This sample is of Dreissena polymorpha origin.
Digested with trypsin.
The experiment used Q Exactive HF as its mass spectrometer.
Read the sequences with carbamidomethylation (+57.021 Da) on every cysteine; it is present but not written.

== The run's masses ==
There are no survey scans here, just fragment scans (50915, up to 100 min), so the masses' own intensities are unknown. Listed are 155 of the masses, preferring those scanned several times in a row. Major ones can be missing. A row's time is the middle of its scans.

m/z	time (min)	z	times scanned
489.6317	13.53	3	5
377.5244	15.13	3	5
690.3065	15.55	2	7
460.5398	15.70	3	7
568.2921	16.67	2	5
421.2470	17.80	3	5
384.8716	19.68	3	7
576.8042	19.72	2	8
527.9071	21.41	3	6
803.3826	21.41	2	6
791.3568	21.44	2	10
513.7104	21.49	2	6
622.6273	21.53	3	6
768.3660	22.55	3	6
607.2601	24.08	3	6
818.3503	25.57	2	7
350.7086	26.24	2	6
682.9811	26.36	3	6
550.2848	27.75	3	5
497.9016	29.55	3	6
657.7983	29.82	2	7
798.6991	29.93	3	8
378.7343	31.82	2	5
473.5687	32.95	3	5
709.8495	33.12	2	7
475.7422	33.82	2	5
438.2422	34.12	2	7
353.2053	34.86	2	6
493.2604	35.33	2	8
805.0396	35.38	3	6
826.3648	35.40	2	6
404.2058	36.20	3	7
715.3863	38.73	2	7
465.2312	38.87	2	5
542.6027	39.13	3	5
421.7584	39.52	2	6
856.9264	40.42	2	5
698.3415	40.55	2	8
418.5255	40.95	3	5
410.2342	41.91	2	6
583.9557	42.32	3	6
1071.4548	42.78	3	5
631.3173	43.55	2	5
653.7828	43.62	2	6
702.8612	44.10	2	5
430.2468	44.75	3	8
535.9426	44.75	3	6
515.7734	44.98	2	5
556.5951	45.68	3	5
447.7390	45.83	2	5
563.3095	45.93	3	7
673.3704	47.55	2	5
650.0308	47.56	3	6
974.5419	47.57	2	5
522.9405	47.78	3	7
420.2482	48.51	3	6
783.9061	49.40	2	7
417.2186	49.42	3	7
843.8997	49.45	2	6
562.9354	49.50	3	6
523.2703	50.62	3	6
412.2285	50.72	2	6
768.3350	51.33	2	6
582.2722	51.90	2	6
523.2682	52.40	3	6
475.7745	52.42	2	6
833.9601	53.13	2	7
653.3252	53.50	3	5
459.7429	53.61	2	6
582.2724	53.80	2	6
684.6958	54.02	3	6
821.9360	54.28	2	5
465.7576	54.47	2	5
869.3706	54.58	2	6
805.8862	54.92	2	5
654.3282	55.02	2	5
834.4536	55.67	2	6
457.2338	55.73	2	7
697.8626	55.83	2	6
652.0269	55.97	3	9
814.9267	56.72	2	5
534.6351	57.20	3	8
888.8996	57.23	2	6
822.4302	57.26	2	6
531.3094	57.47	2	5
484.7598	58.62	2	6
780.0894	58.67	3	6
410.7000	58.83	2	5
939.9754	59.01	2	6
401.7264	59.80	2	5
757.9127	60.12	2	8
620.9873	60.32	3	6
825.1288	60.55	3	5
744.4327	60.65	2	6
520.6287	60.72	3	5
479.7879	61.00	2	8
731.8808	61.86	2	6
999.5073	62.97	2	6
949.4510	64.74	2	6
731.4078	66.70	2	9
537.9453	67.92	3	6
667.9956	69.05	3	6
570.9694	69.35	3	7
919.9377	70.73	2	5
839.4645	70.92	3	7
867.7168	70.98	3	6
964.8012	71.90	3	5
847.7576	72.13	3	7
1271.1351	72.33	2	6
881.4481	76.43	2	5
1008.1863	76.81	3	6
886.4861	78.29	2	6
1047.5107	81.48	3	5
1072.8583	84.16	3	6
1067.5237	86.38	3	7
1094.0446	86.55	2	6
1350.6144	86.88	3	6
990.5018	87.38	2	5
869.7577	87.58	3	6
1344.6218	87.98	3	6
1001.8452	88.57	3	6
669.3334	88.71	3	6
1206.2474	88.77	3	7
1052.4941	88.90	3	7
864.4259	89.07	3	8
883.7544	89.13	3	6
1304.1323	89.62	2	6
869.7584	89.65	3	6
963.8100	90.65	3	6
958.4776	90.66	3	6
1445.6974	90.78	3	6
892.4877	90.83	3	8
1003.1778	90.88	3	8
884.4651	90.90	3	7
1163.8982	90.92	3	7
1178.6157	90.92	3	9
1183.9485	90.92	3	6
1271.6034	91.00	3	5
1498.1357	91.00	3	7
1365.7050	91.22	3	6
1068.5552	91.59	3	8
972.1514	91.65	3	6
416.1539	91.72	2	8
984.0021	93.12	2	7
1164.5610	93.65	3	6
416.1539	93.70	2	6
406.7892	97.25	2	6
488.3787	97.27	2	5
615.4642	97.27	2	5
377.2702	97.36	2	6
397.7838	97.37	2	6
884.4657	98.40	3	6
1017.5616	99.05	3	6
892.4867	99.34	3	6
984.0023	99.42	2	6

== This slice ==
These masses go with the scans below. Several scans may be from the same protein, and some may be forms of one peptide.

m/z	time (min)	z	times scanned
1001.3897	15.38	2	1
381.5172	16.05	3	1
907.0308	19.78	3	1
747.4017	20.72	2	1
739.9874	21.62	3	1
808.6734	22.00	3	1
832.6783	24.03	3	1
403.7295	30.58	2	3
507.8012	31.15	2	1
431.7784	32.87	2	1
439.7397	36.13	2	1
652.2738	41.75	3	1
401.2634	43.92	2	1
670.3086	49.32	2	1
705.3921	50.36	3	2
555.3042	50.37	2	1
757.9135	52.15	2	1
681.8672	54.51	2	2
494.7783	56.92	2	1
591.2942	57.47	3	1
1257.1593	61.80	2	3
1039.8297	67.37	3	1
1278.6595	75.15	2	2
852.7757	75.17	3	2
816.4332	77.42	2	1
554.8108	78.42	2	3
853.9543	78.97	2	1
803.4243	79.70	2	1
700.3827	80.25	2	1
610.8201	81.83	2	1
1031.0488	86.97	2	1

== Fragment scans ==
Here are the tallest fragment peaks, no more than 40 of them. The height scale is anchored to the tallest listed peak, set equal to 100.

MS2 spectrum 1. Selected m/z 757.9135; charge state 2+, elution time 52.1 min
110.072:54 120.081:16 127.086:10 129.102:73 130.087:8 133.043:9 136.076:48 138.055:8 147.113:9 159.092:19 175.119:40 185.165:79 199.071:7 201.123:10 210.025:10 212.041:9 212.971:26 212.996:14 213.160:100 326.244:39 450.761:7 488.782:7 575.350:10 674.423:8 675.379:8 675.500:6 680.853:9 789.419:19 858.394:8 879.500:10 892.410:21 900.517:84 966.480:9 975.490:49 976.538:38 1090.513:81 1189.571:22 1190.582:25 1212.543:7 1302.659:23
First choice: LVLVDGENGQTITR
Est. probability: 99%
Protein: Thioredoxin domain-containing protein (DPMN_100214, A0A9D4LFH3)
Peak identities: 175.119 y1, 675.379 y6, 789.419 y7, 975.490 y9, 1090.513 y10, 1189.571 y11, 1302.659 y12, 213.160 b2, 326.244 b3, 185.165 a2, 1190.582 y11 13C

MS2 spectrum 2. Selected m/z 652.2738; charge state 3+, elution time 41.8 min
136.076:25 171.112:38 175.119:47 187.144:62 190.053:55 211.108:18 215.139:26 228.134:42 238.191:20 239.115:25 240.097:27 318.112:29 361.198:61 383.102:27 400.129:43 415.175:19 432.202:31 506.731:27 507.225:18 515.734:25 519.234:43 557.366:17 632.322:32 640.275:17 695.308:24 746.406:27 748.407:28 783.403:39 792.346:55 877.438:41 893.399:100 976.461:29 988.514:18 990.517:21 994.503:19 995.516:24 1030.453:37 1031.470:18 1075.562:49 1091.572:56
First choice: QQCMETFHTCISPCR
Est. probability: 99%
Protein: Uncharacterized protein (DPMN_082547, A0A9D4BIX9)
Peak identities: 175.119 y1, 432.202 y3, 519.234 y4, 632.322 y5, 792.346 y6, 893.399 y7, 1030.453 y8, 515.734 y8^2, 415.175 y3-NH3, 506.731 y8-H2O^2, 507.225 y8-NH3^2, 695.308 y11-H2O^2, 239.115 b2-H2O, 240.097 b2-NH3, 400.129 b3-NH3

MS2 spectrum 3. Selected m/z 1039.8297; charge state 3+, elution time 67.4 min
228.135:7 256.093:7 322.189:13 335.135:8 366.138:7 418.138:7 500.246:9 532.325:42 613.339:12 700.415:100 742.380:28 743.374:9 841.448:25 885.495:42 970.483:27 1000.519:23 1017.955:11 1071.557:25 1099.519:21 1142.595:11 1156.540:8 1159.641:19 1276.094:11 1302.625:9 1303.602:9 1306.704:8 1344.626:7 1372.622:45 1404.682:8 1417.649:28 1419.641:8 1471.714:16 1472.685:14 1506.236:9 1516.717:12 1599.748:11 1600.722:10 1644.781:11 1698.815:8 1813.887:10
First choice: no reliable match

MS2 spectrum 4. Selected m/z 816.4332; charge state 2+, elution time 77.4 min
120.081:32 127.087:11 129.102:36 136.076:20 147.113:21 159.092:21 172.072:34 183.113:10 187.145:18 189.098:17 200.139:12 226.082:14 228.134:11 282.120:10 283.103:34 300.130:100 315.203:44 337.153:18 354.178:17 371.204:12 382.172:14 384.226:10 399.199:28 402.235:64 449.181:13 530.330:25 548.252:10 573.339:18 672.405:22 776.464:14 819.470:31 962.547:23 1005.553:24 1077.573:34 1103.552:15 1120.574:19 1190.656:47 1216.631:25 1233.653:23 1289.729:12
First choice: GNQVLDWFVK[Carbamyl]SPAK
Est. probability: 90%
Protein: Granulins domain-containing protein (DPMN_059675, A0A9D4C4F7)
Peak identities: 147.113 y1, 315.203 y3, 402.235 y4, 573.339 y5, 672.405 y6, 819.470 y7, 1005.553 y8, 1120.574 y9, 1233.653 y10, 172.072 b2, 300.130 b3, 399.199 b4, 129.102 y1-H2O, 200.139 y2-H2O, 384.226 y4-H2O, 1103.552 y9-NH3, 1216.631 y10-NH3, 282.120 b3-H2O, 283.103 b3-NH3, 382.172 b4-NH3, 371.204 a4, 228.134 int. QV, 449.181 int. DWF, 548.252 int. DWFV, 120.081 immonium F, 159.092 immonium W

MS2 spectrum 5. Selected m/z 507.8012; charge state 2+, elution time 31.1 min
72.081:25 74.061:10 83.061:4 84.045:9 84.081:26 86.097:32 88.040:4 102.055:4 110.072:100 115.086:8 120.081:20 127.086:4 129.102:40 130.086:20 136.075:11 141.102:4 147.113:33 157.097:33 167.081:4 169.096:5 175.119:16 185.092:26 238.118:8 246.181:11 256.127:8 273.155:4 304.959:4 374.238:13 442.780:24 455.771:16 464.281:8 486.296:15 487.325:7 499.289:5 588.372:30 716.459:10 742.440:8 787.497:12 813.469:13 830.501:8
First choice: SPAK[Carbamyl]TLGAVK
Est. probability: 90%
Protein: Granulins domain-containing protein (DPMN_059675, A0A9D4C4F7)
Peak identities: 147.113 y1, 246.181 y2, 374.238 y4, 487.325 y5, 588.372 y6, 830.501 y8, 464.281 y9^2, 185.092 b2, 256.127 b3, 129.102 y1-H2O, 130.086 y1-NH3, 742.440 y7-NH3, 813.469 y8-NH3, 455.771 y9-NH3^2, 167.081 b2-H2O, 238.118 b3-H2O, 157.097 a2, 499.289 precursor-NH3^2, 141.102 int. PA-CO, 169.096 int. PA, 273.155 int. K[Carbamyl]T, 72.081 immonium V, 74.061 immonium T, 84.081 immonium K-NH3, 86.097 immonium L/I

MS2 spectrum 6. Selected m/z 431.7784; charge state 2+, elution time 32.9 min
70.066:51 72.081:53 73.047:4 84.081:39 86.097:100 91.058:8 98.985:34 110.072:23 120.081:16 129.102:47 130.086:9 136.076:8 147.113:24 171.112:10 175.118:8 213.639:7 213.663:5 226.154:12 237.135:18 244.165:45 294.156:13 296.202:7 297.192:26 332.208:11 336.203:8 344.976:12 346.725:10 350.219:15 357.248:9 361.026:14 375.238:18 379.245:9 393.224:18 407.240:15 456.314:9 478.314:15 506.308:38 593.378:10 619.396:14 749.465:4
First choice: LGVHVLPK
Est. probability: 99%
Protein: Adenosylhomocysteinase (DPMN_193102, A0A9D3Y3L3)
Peak identities: 147.113 y1, 244.165 y2, 357.248 y3, 456.314 y4, 593.378 y5, 297.192 y5^2, 346.725 y6^2, 749.465 y7, 375.238 y7^2, 171.112 b2, 407.240 b4, 506.308 b5, 619.396 b6, 129.102 y1-H2O, 130.086 y1-NH3, 226.154 y2-H2O, 379.245 a4, 478.314 a5, 237.135 int. VH, 294.156 int. GVH, 336.203 int. VHV, 350.219 int. HVL, 393.224 int. GVHV, 70.066 immonium P, 72.081 immonium V, 84.081 immonium K-NH3, 86.097 immonium L/I, 110.072 immonium H

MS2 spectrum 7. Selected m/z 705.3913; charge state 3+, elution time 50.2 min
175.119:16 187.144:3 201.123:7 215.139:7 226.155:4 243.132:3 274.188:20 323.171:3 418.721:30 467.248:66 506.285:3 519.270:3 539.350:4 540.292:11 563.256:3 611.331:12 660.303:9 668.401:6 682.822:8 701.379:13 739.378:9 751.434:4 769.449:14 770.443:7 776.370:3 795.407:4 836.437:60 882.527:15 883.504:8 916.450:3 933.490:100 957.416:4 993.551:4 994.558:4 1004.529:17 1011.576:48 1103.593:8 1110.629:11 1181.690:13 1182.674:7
First choice: KPLSIETIEVAPPQAHEVR
Est. probability: 99%
Protein: S-(hydroxymethyl)glutathione dehydrogenase (DPMN_032745, A0A9D4M778)
Peak identities: 175.119 y1, 274.188 y2, 540.292 y4, 611.331 y5, 739.378 y6, 836.437 y7, 418.721 y7^2, 933.490 y8, 467.248 y8^2, 1004.529 y9, 1103.593 y10, 993.551 y18^2, 226.155 b2, 539.350 b5, 668.401 b6, 769.449 b7, 882.527 b8, 1011.576 b9, 506.285 b9^2, 1110.629 b10, 1181.690 b11, 916.450 y8-NH3, 751.434 b7-H2O, 994.558 b9-NH3, 187.144 int. TI-CO, 201.123 int. LS, 215.139 int. TI, 243.132 int. IE, 323.171 int. PPQ, 563.256 int. PQAHE

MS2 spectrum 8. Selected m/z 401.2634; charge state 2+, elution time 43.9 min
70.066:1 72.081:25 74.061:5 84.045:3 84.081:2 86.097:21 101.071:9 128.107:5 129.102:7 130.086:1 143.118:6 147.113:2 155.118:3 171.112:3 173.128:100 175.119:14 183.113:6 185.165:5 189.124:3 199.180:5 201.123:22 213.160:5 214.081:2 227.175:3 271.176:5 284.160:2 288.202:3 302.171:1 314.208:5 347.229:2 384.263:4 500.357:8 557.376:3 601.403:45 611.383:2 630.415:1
First choice: TVTVLIR
Est. probability: 80%
Protein: T-complex protein 1 subunit delta (DPMN_101754, A0A9D4LKH8), if the peptide is right
Peak identities: 175.119 y1, 288.202 y2, 500.357 y4, 601.403 y5, 201.123 b2, 302.171 b3, 271.176 y2-NH3, 384.263 y3-NH3, 183.113 b2-H2O, 284.160 b3-H2O, 74.061 a1, 173.128 a2, 185.165 int. VL-CO, 199.180 int. LI-CO, 213.160 int. VL, 227.175 int. LI, 314.208 int. TVL, 72.081 immonium V, 86.097 immonium L/I

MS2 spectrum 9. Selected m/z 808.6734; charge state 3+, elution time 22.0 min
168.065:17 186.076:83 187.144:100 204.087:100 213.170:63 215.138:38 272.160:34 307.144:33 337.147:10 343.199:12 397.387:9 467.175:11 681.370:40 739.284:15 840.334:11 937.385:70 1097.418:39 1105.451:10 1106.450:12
First choice: TLGAVKCDESHECPTGNTCCK
Est. probability: 90%
Protein: Granulins domain-containing protein (DPMN_059675, A0A9D4C4F7)
Peak identities: 307.144 y2, 467.175 y3, 739.284 y6, 840.334 y7, 937.385 y8, 1097.418 y9, 1105.451 y19^2, 215.138 b2, 272.160 b3, 343.199 b4, 187.144 a2

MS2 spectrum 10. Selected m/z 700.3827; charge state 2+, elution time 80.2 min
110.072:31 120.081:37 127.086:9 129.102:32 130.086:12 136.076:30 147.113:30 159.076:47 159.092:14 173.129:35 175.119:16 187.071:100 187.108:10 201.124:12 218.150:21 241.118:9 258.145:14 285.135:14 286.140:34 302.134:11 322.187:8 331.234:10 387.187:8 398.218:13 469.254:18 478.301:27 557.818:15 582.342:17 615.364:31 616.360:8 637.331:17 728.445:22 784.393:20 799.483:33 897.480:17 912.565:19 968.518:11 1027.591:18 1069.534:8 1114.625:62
First choice: DAVSDLALHFLAK
Est. probability: 99%
Protein: T-complex protein 1 subunit delta (DPMN_101754, A0A9D4LKH8)
Peak identities: 147.113 y1, 218.150 y2, 331.234 y3, 478.301 y4, 615.364 y5, 728.445 y6, 799.483 y7, 912.565 y8, 1027.591 y9, 1114.625 y10, 557.818 y10^2, 187.071 b2, 286.140 b3, 1069.534 b10, 129.102 y1-H2O, 130.086 y1-NH3, 201.124 y2-NH3, 159.076 a2, 258.145 a3, 187.108 int. VS, 285.135 int. HF, 302.134 int. VSD, 322.187 int. ALH, 387.187 int. SDLA, 398.218 int. LHF, 469.254 int. ALHF, 110.072 immonium H, 120.081 immonium F

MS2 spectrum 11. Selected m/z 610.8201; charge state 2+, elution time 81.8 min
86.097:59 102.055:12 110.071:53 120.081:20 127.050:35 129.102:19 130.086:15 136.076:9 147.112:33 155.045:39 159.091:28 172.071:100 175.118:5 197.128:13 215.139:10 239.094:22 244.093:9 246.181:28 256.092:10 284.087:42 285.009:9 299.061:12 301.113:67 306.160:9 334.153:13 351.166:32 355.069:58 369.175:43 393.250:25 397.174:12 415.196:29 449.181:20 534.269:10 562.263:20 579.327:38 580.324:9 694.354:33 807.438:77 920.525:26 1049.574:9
First choice: GNEILDWFVK
Est. probability: 99%
Protein: Granulins domain-containing protein (DPMN_059675, A0A9D4C4F7)
Peak identities: 147.112 y1, 246.181 y2, 393.250 y3, 579.327 y4, 694.354 y5, 807.438 y6, 920.525 y7, 1049.574 y8, 172.071 b2, 301.113 b3, 129.102 y1-H2O, 130.086 y1-NH3, 155.045 b2-NH3, 284.087 b3-NH3, 397.174 b4-NH3, 244.093 int. NE, 306.160 int. WF-CO, 334.153 int. WF, 415.196 int. LDW, 449.181 int. DWF, 562.263 int. LDWF, 86.097 immonium L/I, 102.055 immonium E, 120.081 immonium F, 159.091 immonium W

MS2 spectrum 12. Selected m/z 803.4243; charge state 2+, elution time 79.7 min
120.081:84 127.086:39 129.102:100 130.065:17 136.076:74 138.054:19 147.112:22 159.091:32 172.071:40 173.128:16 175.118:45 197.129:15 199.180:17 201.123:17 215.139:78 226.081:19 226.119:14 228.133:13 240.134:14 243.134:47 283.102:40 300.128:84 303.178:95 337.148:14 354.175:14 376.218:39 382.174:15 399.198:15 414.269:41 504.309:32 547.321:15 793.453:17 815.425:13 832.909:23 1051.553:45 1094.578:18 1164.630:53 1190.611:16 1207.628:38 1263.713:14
First choice: GNQVLDWFVK[Carbamyl]SAAK
Est. probability: 90%
Protein: Granulins domain-containing protein (DPMN_059675, A0A9D4C4F7)
Peak identities: 147.112 y1, 376.218 y4, 547.321 y5, 793.453 y7, 1207.628 y10, 172.071 b2, 300.128 b3, 399.198 b4, 129.102 y1-H2O, 201.123 y2-NH3, 1190.611 y10-NH3, 283.102 b3-NH3, 382.174 b4-NH3, 120.081 immonium F, 159.091 immonium W

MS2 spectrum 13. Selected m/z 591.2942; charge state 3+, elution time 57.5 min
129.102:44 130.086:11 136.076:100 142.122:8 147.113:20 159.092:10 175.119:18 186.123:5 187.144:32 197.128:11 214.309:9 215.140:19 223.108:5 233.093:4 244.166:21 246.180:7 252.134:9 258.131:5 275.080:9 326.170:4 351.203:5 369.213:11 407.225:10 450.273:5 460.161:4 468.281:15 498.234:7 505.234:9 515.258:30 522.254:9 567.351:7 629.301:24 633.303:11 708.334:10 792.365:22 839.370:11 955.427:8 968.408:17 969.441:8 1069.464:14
First choice: PATVVVYSYYNPNER
Est. probability: 99%
Protein: Alpha-macroglobulin receptor-binding domain-containing protein (DPMN_108714, A0A9D4K9B6)
Peak identities: 175.119 y1, 515.258 y4, 258.131 y4^2, 629.301 y5, 792.365 y6, 955.427 y7, 369.213 b4, 468.281 b5, 567.351 b6, 498.234 y4-NH3, 252.134 b3-H2O, 351.203 b4-H2O, 450.273 b5-H2O, 136.076 immonium Y

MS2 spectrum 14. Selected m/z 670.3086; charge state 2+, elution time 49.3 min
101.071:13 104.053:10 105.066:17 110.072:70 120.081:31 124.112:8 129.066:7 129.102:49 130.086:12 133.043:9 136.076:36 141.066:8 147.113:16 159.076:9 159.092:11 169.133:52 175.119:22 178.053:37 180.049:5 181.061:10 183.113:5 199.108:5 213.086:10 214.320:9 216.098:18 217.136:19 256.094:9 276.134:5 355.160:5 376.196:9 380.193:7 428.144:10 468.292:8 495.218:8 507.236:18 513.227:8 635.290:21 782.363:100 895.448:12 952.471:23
First choice: GTDNGIFQMNSR
Est. probability: 99%
Protein: lysozyme (DPMN_148219, A0A9D4FDL9)
Peak identities: 175.119 y1, 376.196 y3, 507.236 y4, 635.290 y5, 782.363 y6, 895.448 y7, 952.471 y8, 159.076 b2, 141.066 b2-H2O, 256.094 b3-H2O, 428.144 b5-NH3, 101.071 immonium Q, 104.053 immonium M, 120.081 immonium F

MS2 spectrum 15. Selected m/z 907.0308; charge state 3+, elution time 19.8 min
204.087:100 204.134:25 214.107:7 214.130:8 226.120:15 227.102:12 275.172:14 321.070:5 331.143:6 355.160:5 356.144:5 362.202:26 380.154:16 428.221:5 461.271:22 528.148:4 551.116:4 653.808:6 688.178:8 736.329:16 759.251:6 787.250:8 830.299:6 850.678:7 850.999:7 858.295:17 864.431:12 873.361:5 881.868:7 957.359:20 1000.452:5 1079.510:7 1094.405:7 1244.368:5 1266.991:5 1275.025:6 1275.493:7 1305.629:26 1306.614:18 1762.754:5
First choice: AVCCDDHVHCCPENTKCDVSAGK
Est. probability: 99%
Protein: Granulins domain-containing protein (DPMN_059675, A0A9D4C4F7)
Peak identities: 204.134 y2, 275.172 y3, 362.202 y4, 461.271 y5, 736.329 y7, 864.431 y8, 1079.510 y10, 1305.629 y12, 1762.754 y15, 881.868 y15^2, 331.143 b3, 858.295 b7, 957.359 b8, 1094.405 b9, 873.361 y15-NH3^2, 227.102 int. PE, 321.070 int. CC, 528.148 int. CDDH

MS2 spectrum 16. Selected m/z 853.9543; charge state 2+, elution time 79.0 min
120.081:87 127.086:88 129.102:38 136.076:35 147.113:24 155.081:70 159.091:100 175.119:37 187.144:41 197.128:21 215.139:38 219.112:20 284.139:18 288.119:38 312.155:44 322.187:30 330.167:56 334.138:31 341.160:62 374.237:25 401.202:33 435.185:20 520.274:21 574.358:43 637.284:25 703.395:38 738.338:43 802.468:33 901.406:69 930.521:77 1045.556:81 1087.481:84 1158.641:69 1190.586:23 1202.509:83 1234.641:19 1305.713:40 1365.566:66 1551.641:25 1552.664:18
First choice: LTDAFLDGAVESLQVK isolated at M+1
Est. probability: 99%
Protein: SRCR domain-containing protein (DPMN_153633, A0A9D4FLX2)
Peak identities: 147.113 y1, 374.237 y3, 574.358 y5, 703.395 y6, 802.468 y7, 930.521 y9, 1045.556 y10, 1158.641 y11, 1305.713 y12, 215.139 b2, 330.167 b3, 401.202 b4, 129.102 y1-H2O, 197.128 b2-H2O, 312.155 b3-H2O, 187.144 a2, 219.112 int. AF, 288.119 int. TDA, 334.138 int. DAF, 435.185 int. TDAF, 120.081 immonium F

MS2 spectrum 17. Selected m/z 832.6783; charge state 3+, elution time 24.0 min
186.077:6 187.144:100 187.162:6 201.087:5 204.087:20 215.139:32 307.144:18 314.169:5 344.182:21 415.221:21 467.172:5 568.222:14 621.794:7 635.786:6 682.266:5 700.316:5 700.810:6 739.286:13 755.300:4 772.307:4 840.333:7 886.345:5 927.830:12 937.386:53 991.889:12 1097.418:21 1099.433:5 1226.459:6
First choice: TLEAVKCDESHECPTGNTCCK
Est. probability: 99%
Protein: Granulins domain-containing protein (DPMN_059675, A0A9D4C4F7)
Peak identities: 307.144 y2, 467.172 y3, 568.222 y4, 682.266 y5, 739.286 y6, 840.333 y7, 937.386 y8, 1097.418 y9, 1226.459 y10, 927.830 y15^2, 215.139 b2, 344.182 b3, 415.221 b4, 635.786 b11^2, 700.316 b12^2, 187.144 a2, 201.087 int. EA, 314.169 int. LEA

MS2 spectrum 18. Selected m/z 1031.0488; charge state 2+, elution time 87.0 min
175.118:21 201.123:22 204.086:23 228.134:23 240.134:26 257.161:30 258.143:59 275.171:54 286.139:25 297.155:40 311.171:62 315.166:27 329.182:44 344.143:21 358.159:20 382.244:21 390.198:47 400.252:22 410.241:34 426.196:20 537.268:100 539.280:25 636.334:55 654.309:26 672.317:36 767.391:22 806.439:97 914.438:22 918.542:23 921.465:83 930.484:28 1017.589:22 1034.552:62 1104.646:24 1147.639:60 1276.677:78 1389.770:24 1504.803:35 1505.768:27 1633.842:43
First choice: LGGTVEDIELIDGLVFDQK
Est. probability: 90%
Protein: T-complex protein 1 subunit delta (DPMN_101754, A0A9D4LKH8)
Peak identities: 275.171 y2, 390.198 y3, 537.268 y4, 636.334 y5, 806.439 y7, 921.465 y8, 1034.552 y9, 1147.639 y10, 1276.677 y11, 1389.770 y12, 1504.803 y13, 1633.842 y14, 228.134 b3, 329.182 b4, 672.317 b7, 914.438 b9, 257.161 y2-H2O, 258.143 y2-NH3, 311.171 b4-H2O, 410.241 b5-H2O, 539.280 b6-H2O, 654.309 b7-H2O, 767.391 b8-H2O, 201.123 int. TV, 286.139 int. IDG, 315.166 int. GGTV, 344.143 int. VED, 358.159 int. EDI

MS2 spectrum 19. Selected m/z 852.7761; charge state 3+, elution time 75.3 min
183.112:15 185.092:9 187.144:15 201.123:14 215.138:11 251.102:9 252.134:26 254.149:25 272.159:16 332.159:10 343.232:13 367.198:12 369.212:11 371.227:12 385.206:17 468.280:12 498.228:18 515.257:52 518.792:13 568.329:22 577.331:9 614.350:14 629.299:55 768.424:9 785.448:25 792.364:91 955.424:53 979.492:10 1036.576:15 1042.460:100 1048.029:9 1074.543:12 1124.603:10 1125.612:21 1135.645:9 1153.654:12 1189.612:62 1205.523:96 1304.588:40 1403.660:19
Against scan 13, this peptide measures about 784.45 Da heavier. The peaks in common include scan 13's y4, y5, y6 and y7. Shifted by that mass: that scan's b4 to 1153.654 (b12 here).
First choice: ISAVSGVK[Carbamyl]PATVVVYSYYNPNER
Est. probability: 90%
Protein: Alpha-macroglobulin receptor-binding domain-containing protein (DPMN_108714, A0A9D4K9B6)
Peak identities: 515.257 y4, 629.299 y5, 792.364 y6, 955.424 y7, 1042.460 y8, 1205.523 y9, 1304.588 y10, 1403.660 y11, 201.123 b2, 272.159 b3, 371.227 b4, 614.350 b7, 785.448 b8, 1153.654 b12, 577.331 b12^2, 498.228 y4-NH3, 183.112 b2-H2O, 254.149 b3-H2O, 768.424 b8-NH3, 1036.576 b11-H2O, 518.792 b11-H2O^2, 1135.645 b12-H2O, 568.329 b12-H2O^2, 343.232 a4, 251.102 int. YS, 369.212 int. PATV, 468.280 int. PATVV

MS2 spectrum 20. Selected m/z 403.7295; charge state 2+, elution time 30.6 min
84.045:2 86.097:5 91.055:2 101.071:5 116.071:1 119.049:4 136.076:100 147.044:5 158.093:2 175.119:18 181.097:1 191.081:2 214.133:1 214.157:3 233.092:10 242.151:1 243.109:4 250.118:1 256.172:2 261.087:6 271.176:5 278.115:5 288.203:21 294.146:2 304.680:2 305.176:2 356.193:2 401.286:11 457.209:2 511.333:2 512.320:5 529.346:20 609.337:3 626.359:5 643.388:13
First choice: YNAAVLR
Est. probability: 95%
Protein: Uncharacterized protein (DPMN_173172, A0A9D4IHB7)
Peak identities: 175.119 y1, 288.203 y2, 529.346 y5, 643.388 y6, 278.115 b2, 158.093 y1-NH3, 271.176 y2-NH3, 512.320 y5-NH3, 626.359 y6-NH3, 261.087 b2-NH3, 250.118 a2, 242.151 int. AAV, 356.193 int. NAAV, 86.097 immonium L/I, 136.076 immonium Y

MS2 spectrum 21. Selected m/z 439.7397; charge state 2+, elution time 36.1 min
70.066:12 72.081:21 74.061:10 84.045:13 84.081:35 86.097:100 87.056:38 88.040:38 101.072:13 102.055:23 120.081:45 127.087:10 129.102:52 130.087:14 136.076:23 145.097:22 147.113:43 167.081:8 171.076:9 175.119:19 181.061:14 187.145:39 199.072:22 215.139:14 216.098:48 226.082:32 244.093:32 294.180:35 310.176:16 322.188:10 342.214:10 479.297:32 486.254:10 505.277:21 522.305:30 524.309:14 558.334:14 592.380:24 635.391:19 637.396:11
First choice: NELGK[Carbamyl]FK
Est. probability: 85%
Protein: SRCR domain-containing protein (DPMN_153633, A0A9D4FLX2)
Peak identities: 147.113 y1, 294.180 y2, 522.305 y4, 635.391 y5, 244.093 b2, 129.102 y1-H2O, 130.087 y1-NH3, 505.277 y4-NH3, 226.082 b2-H2O, 87.056 a1, 216.098 a2, 342.214 int. LGK[Carbamyl], 84.045 immonium E-H2O, 84.081 immonium K-NH3, 86.097 immonium L/I, 102.055 immonium E, 120.081 immonium F

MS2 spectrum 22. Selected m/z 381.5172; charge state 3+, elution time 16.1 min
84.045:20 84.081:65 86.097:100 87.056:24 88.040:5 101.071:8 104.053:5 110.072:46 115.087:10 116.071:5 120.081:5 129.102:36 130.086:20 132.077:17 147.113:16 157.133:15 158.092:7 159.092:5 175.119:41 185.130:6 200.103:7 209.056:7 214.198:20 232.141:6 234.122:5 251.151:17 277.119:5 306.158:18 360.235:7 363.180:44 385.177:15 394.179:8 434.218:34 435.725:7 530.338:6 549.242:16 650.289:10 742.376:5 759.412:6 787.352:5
First choice: NQIHTDAGMR
Est. probability: 99%
Protein: Uncharacterized protein (DPMN_113706, A0A9D4KIT7)
Peak identities: 175.119 y1, 306.158 y2, 363.180 y3, 434.218 y4, 549.242 y5, 650.289 y6, 787.352 y7, 394.179 y7^2, 158.092 y1-NH3, 385.177 y7-H2O^2, 87.056 a1, 251.151 int. IH, 84.045 immonium Q-NH3, 86.097 immonium L/I, 88.040 immonium D, 101.071 immonium Q, 104.053 immonium M, 110.072 immonium H

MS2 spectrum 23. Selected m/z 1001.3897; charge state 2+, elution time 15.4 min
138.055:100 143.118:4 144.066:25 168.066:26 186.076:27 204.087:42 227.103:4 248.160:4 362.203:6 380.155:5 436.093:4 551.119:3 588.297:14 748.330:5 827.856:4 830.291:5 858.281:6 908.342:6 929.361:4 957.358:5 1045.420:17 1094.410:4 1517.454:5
Compared with scan 15, the neutral mass is about 717.31 Da lighter. Recurring here: that scan's b7, b8 and b9. Moved by the same mass: scan 15's y10 to 362.203 (y3 here).
First choice: AVCCDDHVHCCPENTK
Est. probability: 90%
Protein: Granulins domain-containing protein (DPMN_059675, A0A9D4C4F7)
Peak identities: 248.160 y2, 362.203 y3, 588.297 y5, 748.330 y6, 908.342 y7, 1045.420 y8, 858.281 b7, 957.358 b8, 1094.410 b9, 143.118 a2, 830.291 a7, 929.361 a8, 436.093 int. CCD, 551.119 int. CCDD

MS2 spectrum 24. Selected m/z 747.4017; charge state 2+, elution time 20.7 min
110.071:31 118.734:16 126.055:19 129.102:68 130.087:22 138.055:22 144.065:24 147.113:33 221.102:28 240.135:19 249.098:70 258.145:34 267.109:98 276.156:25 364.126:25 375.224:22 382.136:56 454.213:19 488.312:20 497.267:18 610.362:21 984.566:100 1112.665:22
First choice: EHDKPTQAVIVEK
Est. probability: 99%
Protein: S-(hydroxymethyl)glutathione dehydrogenase (DPMN_032745, A0A9D4M778)
Peak identities: 147.113 y1, 276.156 y2, 375.224 y3, 488.312 y4, 984.566 y9, 1112.665 y10, 267.109 b2, 382.136 b3, 454.213 b8^2, 129.102 y1-H2O, 130.087 y1-NH3, 258.145 y2-H2O, 249.098 b2-H2O, 364.126 b3-H2O, 110.071 immonium H

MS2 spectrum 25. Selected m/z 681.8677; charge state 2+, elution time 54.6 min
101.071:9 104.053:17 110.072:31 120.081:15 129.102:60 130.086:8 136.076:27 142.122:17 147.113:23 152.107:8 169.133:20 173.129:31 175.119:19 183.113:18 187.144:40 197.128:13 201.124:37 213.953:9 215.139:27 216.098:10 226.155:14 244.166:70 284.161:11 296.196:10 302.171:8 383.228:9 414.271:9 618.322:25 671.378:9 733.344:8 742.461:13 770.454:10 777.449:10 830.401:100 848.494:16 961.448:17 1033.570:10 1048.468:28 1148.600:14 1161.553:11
First choice: LTDGQASYLGIPK
Est. probability: 99%
Protein: Adenosylhomocysteinase (DPMN_193102, A0A9D3Y3L3)
Peak identities: 147.113 y1, 244.166 y2, 414.271 y4, 777.449 y7, 848.494 y8, 1033.570 y10, 1148.600 y11, 215.139 b2, 129.102 y1-H2O, 130.086 y1-NH3, 226.155 y2-H2O, 197.128 b2-H2O, 187.144 a2, 302.171 a3, 101.071 immonium Q, 136.076 immonium Y

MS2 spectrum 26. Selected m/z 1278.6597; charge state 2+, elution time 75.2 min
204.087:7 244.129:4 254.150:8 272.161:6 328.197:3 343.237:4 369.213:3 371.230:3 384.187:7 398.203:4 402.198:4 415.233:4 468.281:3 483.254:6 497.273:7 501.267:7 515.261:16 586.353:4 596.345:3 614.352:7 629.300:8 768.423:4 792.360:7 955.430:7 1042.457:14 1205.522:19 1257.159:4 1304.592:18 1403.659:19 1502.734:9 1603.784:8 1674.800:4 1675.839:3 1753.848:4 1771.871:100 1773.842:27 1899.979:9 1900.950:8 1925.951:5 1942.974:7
Same neutral mass as scan 19, at another charge and at about the same time. Shared peaks include scan 19's y4, y5, y6, y7, y8, y9, y10 and y11.
First choice: ISAVSGVK[Carbamyl]PATVVVYSYYNPNER
Est. probability: 90%
Protein: Alpha-macroglobulin receptor-binding domain-containing protein (DPMN_108714, A0A9D4K9B6)
Peak identities: 515.261 y4, 629.300 y5, 792.360 y6, 955.430 y7, 1042.457 y8, 1205.522 y9, 1304.592 y10, 1403.659 y11, 1502.734 y12, 1603.784 y13, 1674.800 y14, 1771.871 y15, 1942.974 y16, 272.161 b3, 371.230 b4, 614.352 b7, 1753.848 y15-H2O, 1925.951 y16-NH3, 254.150 b3-H2O, 497.273 b6-H2O, 596.345 b7-H2O, 768.423 b8-NH3, 343.237 a4, 586.353 a7, 244.129 int. VSG, 328.197 int. GVK[Carbamyl], 369.213 int. PATV, 415.233 int. SGVK[Carbamyl], 468.281 int. PATVV

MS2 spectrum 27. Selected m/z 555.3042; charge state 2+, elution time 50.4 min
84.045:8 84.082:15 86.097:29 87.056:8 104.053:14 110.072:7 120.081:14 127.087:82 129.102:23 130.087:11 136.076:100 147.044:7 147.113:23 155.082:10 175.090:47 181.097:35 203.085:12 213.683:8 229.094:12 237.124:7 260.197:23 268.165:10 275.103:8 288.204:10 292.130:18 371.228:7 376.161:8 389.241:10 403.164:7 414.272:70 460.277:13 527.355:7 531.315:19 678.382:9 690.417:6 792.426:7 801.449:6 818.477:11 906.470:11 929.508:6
First choice: YQQYLPGIK
Est. probability: 99%
Protein: Adenosylhomocysteinase (DPMN_193102, A0A9D3Y3L3)
Peak identities: 147.113 y1, 260.197 y2, 414.272 y4, 527.355 y5, 690.417 y6, 818.477 y7, 292.130 b2, 129.102 y1-H2O, 130.087 y1-NH3, 801.449 y7-NH3, 929.508 y8-NH3, 275.103 b2-NH3, 403.164 b3-NH3, 127.087 int. PG-CO, 155.082 int. PG, 268.165 int. LPG, 84.045 immonium Q-NH3, 84.082 immonium K-NH3, 86.097 immonium L/I, 136.076 immonium Y
Probably mixed in: AMNNFAAELK/2 at m/z 554.78, with 203.085 b2, 389.241 y3, 460.277 y4, 531.315 y5, 678.382 y6, 792.426 y7, 906.470 y8

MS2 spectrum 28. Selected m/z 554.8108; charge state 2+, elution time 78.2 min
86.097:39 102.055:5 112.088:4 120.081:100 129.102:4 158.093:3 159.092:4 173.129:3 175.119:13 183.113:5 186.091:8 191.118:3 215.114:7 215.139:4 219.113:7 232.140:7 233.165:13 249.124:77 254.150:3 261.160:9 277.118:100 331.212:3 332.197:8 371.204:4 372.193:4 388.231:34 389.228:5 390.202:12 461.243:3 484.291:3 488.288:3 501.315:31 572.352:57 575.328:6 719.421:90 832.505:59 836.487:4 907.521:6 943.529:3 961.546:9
First choice: EFFAILVNR
Est. probability: 50%
Could also be: FEFAILVNR - 40%; EFFIALVNR - 5%
Two adjacent residues could be the other way round.
Protein: PPPDE domain-containing protein (DPMN_029173, A0A9D4LY90), if the peptide is right
Peak identities for the leading candidate: 175.119 y1, 388.231 y3, 501.315 y4, 832.505 y7, 277.118 b2, 158.093 y1-NH3, 371.204 y3-NH3, 484.291 y4-NH3, 102.055 a1, 249.124 a2, 191.118 int. FA-CO, 219.113 int. FA, 332.197 int. FAI, 86.097 immonium L/I, 112.088 immonium R-NH3, 120.081 immonium F

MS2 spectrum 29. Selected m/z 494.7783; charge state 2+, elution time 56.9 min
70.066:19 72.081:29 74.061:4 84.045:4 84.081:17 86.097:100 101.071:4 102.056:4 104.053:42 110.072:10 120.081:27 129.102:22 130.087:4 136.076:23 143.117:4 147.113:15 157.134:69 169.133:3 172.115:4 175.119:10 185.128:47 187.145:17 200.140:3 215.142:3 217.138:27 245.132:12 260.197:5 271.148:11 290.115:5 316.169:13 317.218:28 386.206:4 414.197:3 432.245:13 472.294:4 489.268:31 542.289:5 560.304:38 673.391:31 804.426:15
First choice: ALMLAGN[Deamidated]GLK
Est. probability: 99%
Protein: Uncharacterized protein (DPMN_001921, A0A9D4RQR9)
Peak identities: 147.113 y1, 260.197 y2, 317.218 y3, 432.245 y4, 489.268 y5, 560.304 y6, 673.391 y7, 804.426 y8, 185.128 b2, 316.169 b3, 129.102 y1-H2O, 130.087 y1-NH3, 157.134 a2, 217.138 int. LM-CO, 245.132 int. LM, 84.081 immonium K-NH3, 86.097 immonium L/I, 104.053 immonium M

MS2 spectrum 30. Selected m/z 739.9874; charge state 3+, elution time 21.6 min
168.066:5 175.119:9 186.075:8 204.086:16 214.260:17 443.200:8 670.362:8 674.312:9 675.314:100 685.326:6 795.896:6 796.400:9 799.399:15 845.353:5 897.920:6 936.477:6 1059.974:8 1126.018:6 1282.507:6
First choice: RGGGDIECYNCHETGHISR
Est. probability: 90%
Protein: CCHC-type domain-containing protein (DPMN_000110, A0A9D4RP81)
Peak identities: 175.119 y1, 670.362 y6, 799.399 y7, 936.477 y8, 443.200 b5, 685.326 b7, 845.353 b8, 1282.507 b11

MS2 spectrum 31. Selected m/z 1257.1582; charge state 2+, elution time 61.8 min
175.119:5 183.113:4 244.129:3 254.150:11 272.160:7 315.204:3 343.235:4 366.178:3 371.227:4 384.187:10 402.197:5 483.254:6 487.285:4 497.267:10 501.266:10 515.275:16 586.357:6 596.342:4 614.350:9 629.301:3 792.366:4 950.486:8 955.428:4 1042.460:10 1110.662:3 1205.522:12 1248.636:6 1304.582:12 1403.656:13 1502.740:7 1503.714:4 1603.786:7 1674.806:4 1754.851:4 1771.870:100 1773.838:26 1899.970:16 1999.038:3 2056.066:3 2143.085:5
Relative to scan 26, this peptide measures about 43.00 Da lighter. Shared peaks include scan 26's y8, y9, y10, y11, y12, y13, y14 and y15. Shifted by that mass: that scan's y16 to 1899.970.
First choice: ISAVSGVKPATVVVYSYYNPNER
Est. probability: 99%
Protein: Alpha-macroglobulin receptor-binding domain-containing protein (DPMN_108714, A0A9D4K9B6)
Peak identities: 175.119 y1, 629.301 y5, 792.366 y6, 955.428 y7, 1042.460 y8, 1205.522 y9, 1304.582 y10, 1403.656 y11, 1502.740 y12, 1603.786 y13, 1674.806 y14, 1771.870 y15, 1899.970 y16, 950.486 y16^2, 2056.066 y18, 2143.085 y19, 272.160 b3, 371.227 b4, 515.275 b6, 614.350 b7, 1110.662 b12, 1999.038 b19, 1754.851 y15-NH3, 183.113 b2-H2O, 254.150 b3-H2O, 497.267 b6-H2O, 596.342 b7-H2O, 343.235 a4, 487.285 a6, 586.357 a7, 1248.636 precursor-NH3^2, 244.129 int. VSG

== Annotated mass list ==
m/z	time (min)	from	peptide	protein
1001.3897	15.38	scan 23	AVCCDDHVHCCPENTK	Granulins domain-containing protein (A0A9D4C4F7)
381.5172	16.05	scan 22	NQIHTDAGMR	Uncharacterized protein (A0A9D4KIT7)
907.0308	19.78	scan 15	AVCCDDHVHCCPENTKCDVSAGK	Granulins domain-containing protein (A0A9D4C4F7)
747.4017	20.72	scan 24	EHDKPTQAVIVEK	S-(hydroxymethyl)glutathione dehydrogenase (A0A9D4M778)
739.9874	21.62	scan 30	RGGGDIECYNCHETGHISR	CCHC-type domain-containing protein (A0A9D4RP81)
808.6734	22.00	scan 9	TLGAVKCDESHECPTGNTCCK	Granulins domain-containing protein (A0A9D4C4F7)
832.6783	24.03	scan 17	TLEAVKCDESHECPTGNTCCK	Granulins domain-containing protein (A0A9D4C4F7)
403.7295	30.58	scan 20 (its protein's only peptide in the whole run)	YNAAVLR	Uncharacterized protein (A0A9D4IHB7) (rests on one peptide)
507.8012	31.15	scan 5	SPAK[Carbamyl]TLGAVK	Granulins domain-containing protein (A0A9D4C4F7)
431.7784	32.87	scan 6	LGVHVLPK	Adenosylhomocysteinase (A0A9D3Y3L3)
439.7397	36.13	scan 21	NELGK[Carbamyl]FK	SRCR domain-containing protein (A0A9D4FLX2)
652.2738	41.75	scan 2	QQCMETFHTCISPCR	Uncharacterized protein (A0A9D4BIX9)
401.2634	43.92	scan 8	TVTVLIR (uncertain)	T-complex protein 1 subunit delta (A0A9D4LKH8), if the peptide is right
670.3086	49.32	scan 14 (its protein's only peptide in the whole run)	GTDNGIFQMNSR	lysozyme (A0A9D4FDL9) (rests on one peptide)
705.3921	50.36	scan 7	KPLSIETIEVAPPQAHEVR	S-(hydroxymethyl)glutathione dehydrogenase (A0A9D4M778)
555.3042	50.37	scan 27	YQQYLPGIK	Adenosylhomocysteinase (A0A9D3Y3L3)
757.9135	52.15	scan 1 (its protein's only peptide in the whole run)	LVLVDGENGQTITR	Thioredoxin domain-containing protein (A0A9D4LFH3) (rests on one peptide)
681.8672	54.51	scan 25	LTDGQASYLGIPK	Adenosylhomocysteinase (A0A9D3Y3L3)
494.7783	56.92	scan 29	ALMLAGN[Deamidated]GLK	Uncharacterized protein (A0A9D4RQR9)
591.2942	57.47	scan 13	PATVVVYSYYNPNER	Alpha-macroglobulin receptor-binding domain-containing protein (A0A9D4K9B6)
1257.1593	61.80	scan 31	ISAVSGVKPATVVVYSYYNPNER	Alpha-macroglobulin receptor-binding domain-containing protein (A0A9D4K9B6)
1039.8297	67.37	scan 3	unassigned	-
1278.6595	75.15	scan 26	ISAVSGVK[Carbamyl]PATVVVYSYYNPNER	Alpha-macroglobulin receptor-binding domain-containing protein (A0A9D4K9B6)
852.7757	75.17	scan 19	ISAVSGVK[Carbamyl]PATVVVYSYYNPNER	Alpha-macroglobulin receptor-binding domain-containing protein (A0A9D4K9B6)
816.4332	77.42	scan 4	GNQVLDWFVK[Carbamyl]SPAK	Granulins domain-containing protein (A0A9D4C4F7)
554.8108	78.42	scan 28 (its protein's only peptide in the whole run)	EFFAILVNR (uncertain)	PPPDE domain-containing protein (A0A9D4LY90), if the peptide is right (rests on one peptide)
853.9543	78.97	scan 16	LTDAFLDGAVESLQVK isolated at M+1	SRCR domain-containing protein (A0A9D4FLX2)
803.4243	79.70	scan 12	GNQVLDWFVK[Carbamyl]SAAK	Granulins domain-containing protein (A0A9D4C4F7)
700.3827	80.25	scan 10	DAVSDLALHFLAK	T-complex protein 1 subunit delta (A0A9D4LKH8)
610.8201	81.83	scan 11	GNEILDWFVK	Granulins domain-containing protein (A0A9D4C4F7)
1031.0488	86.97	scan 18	LGGTVEDIELIDGLVFDQK	T-complex protein 1 subunit delta (A0A9D4LKH8)

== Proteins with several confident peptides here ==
- Scans 4, 5, 9, 11, 12, 15, 17 and 23: 8 peptides of Granulins domain-containing protein (DPMN_059675, A0A9D4C4F7). These scans cover residues 177-199, 203-216, 277-286, 365-385, 657-681 and 1165-1178 of its 2107 residues.
- Scans 6, 25 and 27: 3 peptides of Adenosylhomocysteinase (DPMN_193102, A0A9D3Y3L3). These scans cover residues 144-152, 382-389 and 410-422 of its 433 residues.
- Scans 7 and 24: 2 peptides of S-(hydroxymethyl)glutathione dehydrogenase (DPMN_032745, A0A9D4M778). These scans cover residues 20-38 and 247-259 of its 377 residues.
- Scans 10 and 18: 2 peptides of T-complex protein 1 subunit delta (DPMN_101754, A0A9D4LKH8). These scans cover residues 310-328 and 404-416 of its 635 residues. Scan 8 may belong here too.
- Scans 13, 19, 26 and 31: 2 peptides of Alpha-macroglobulin receptor-binding domain-containing protein (DPMN_108714, A0A9D4K9B6). These scans cover residues 272-294 of its 332 residues.
- Scans 16 and 21: 2 peptides of SRCR domain-containing protein (DPMN_153633, A0A9D4FLX2). These scans cover residues 38-60 of its 331 residues.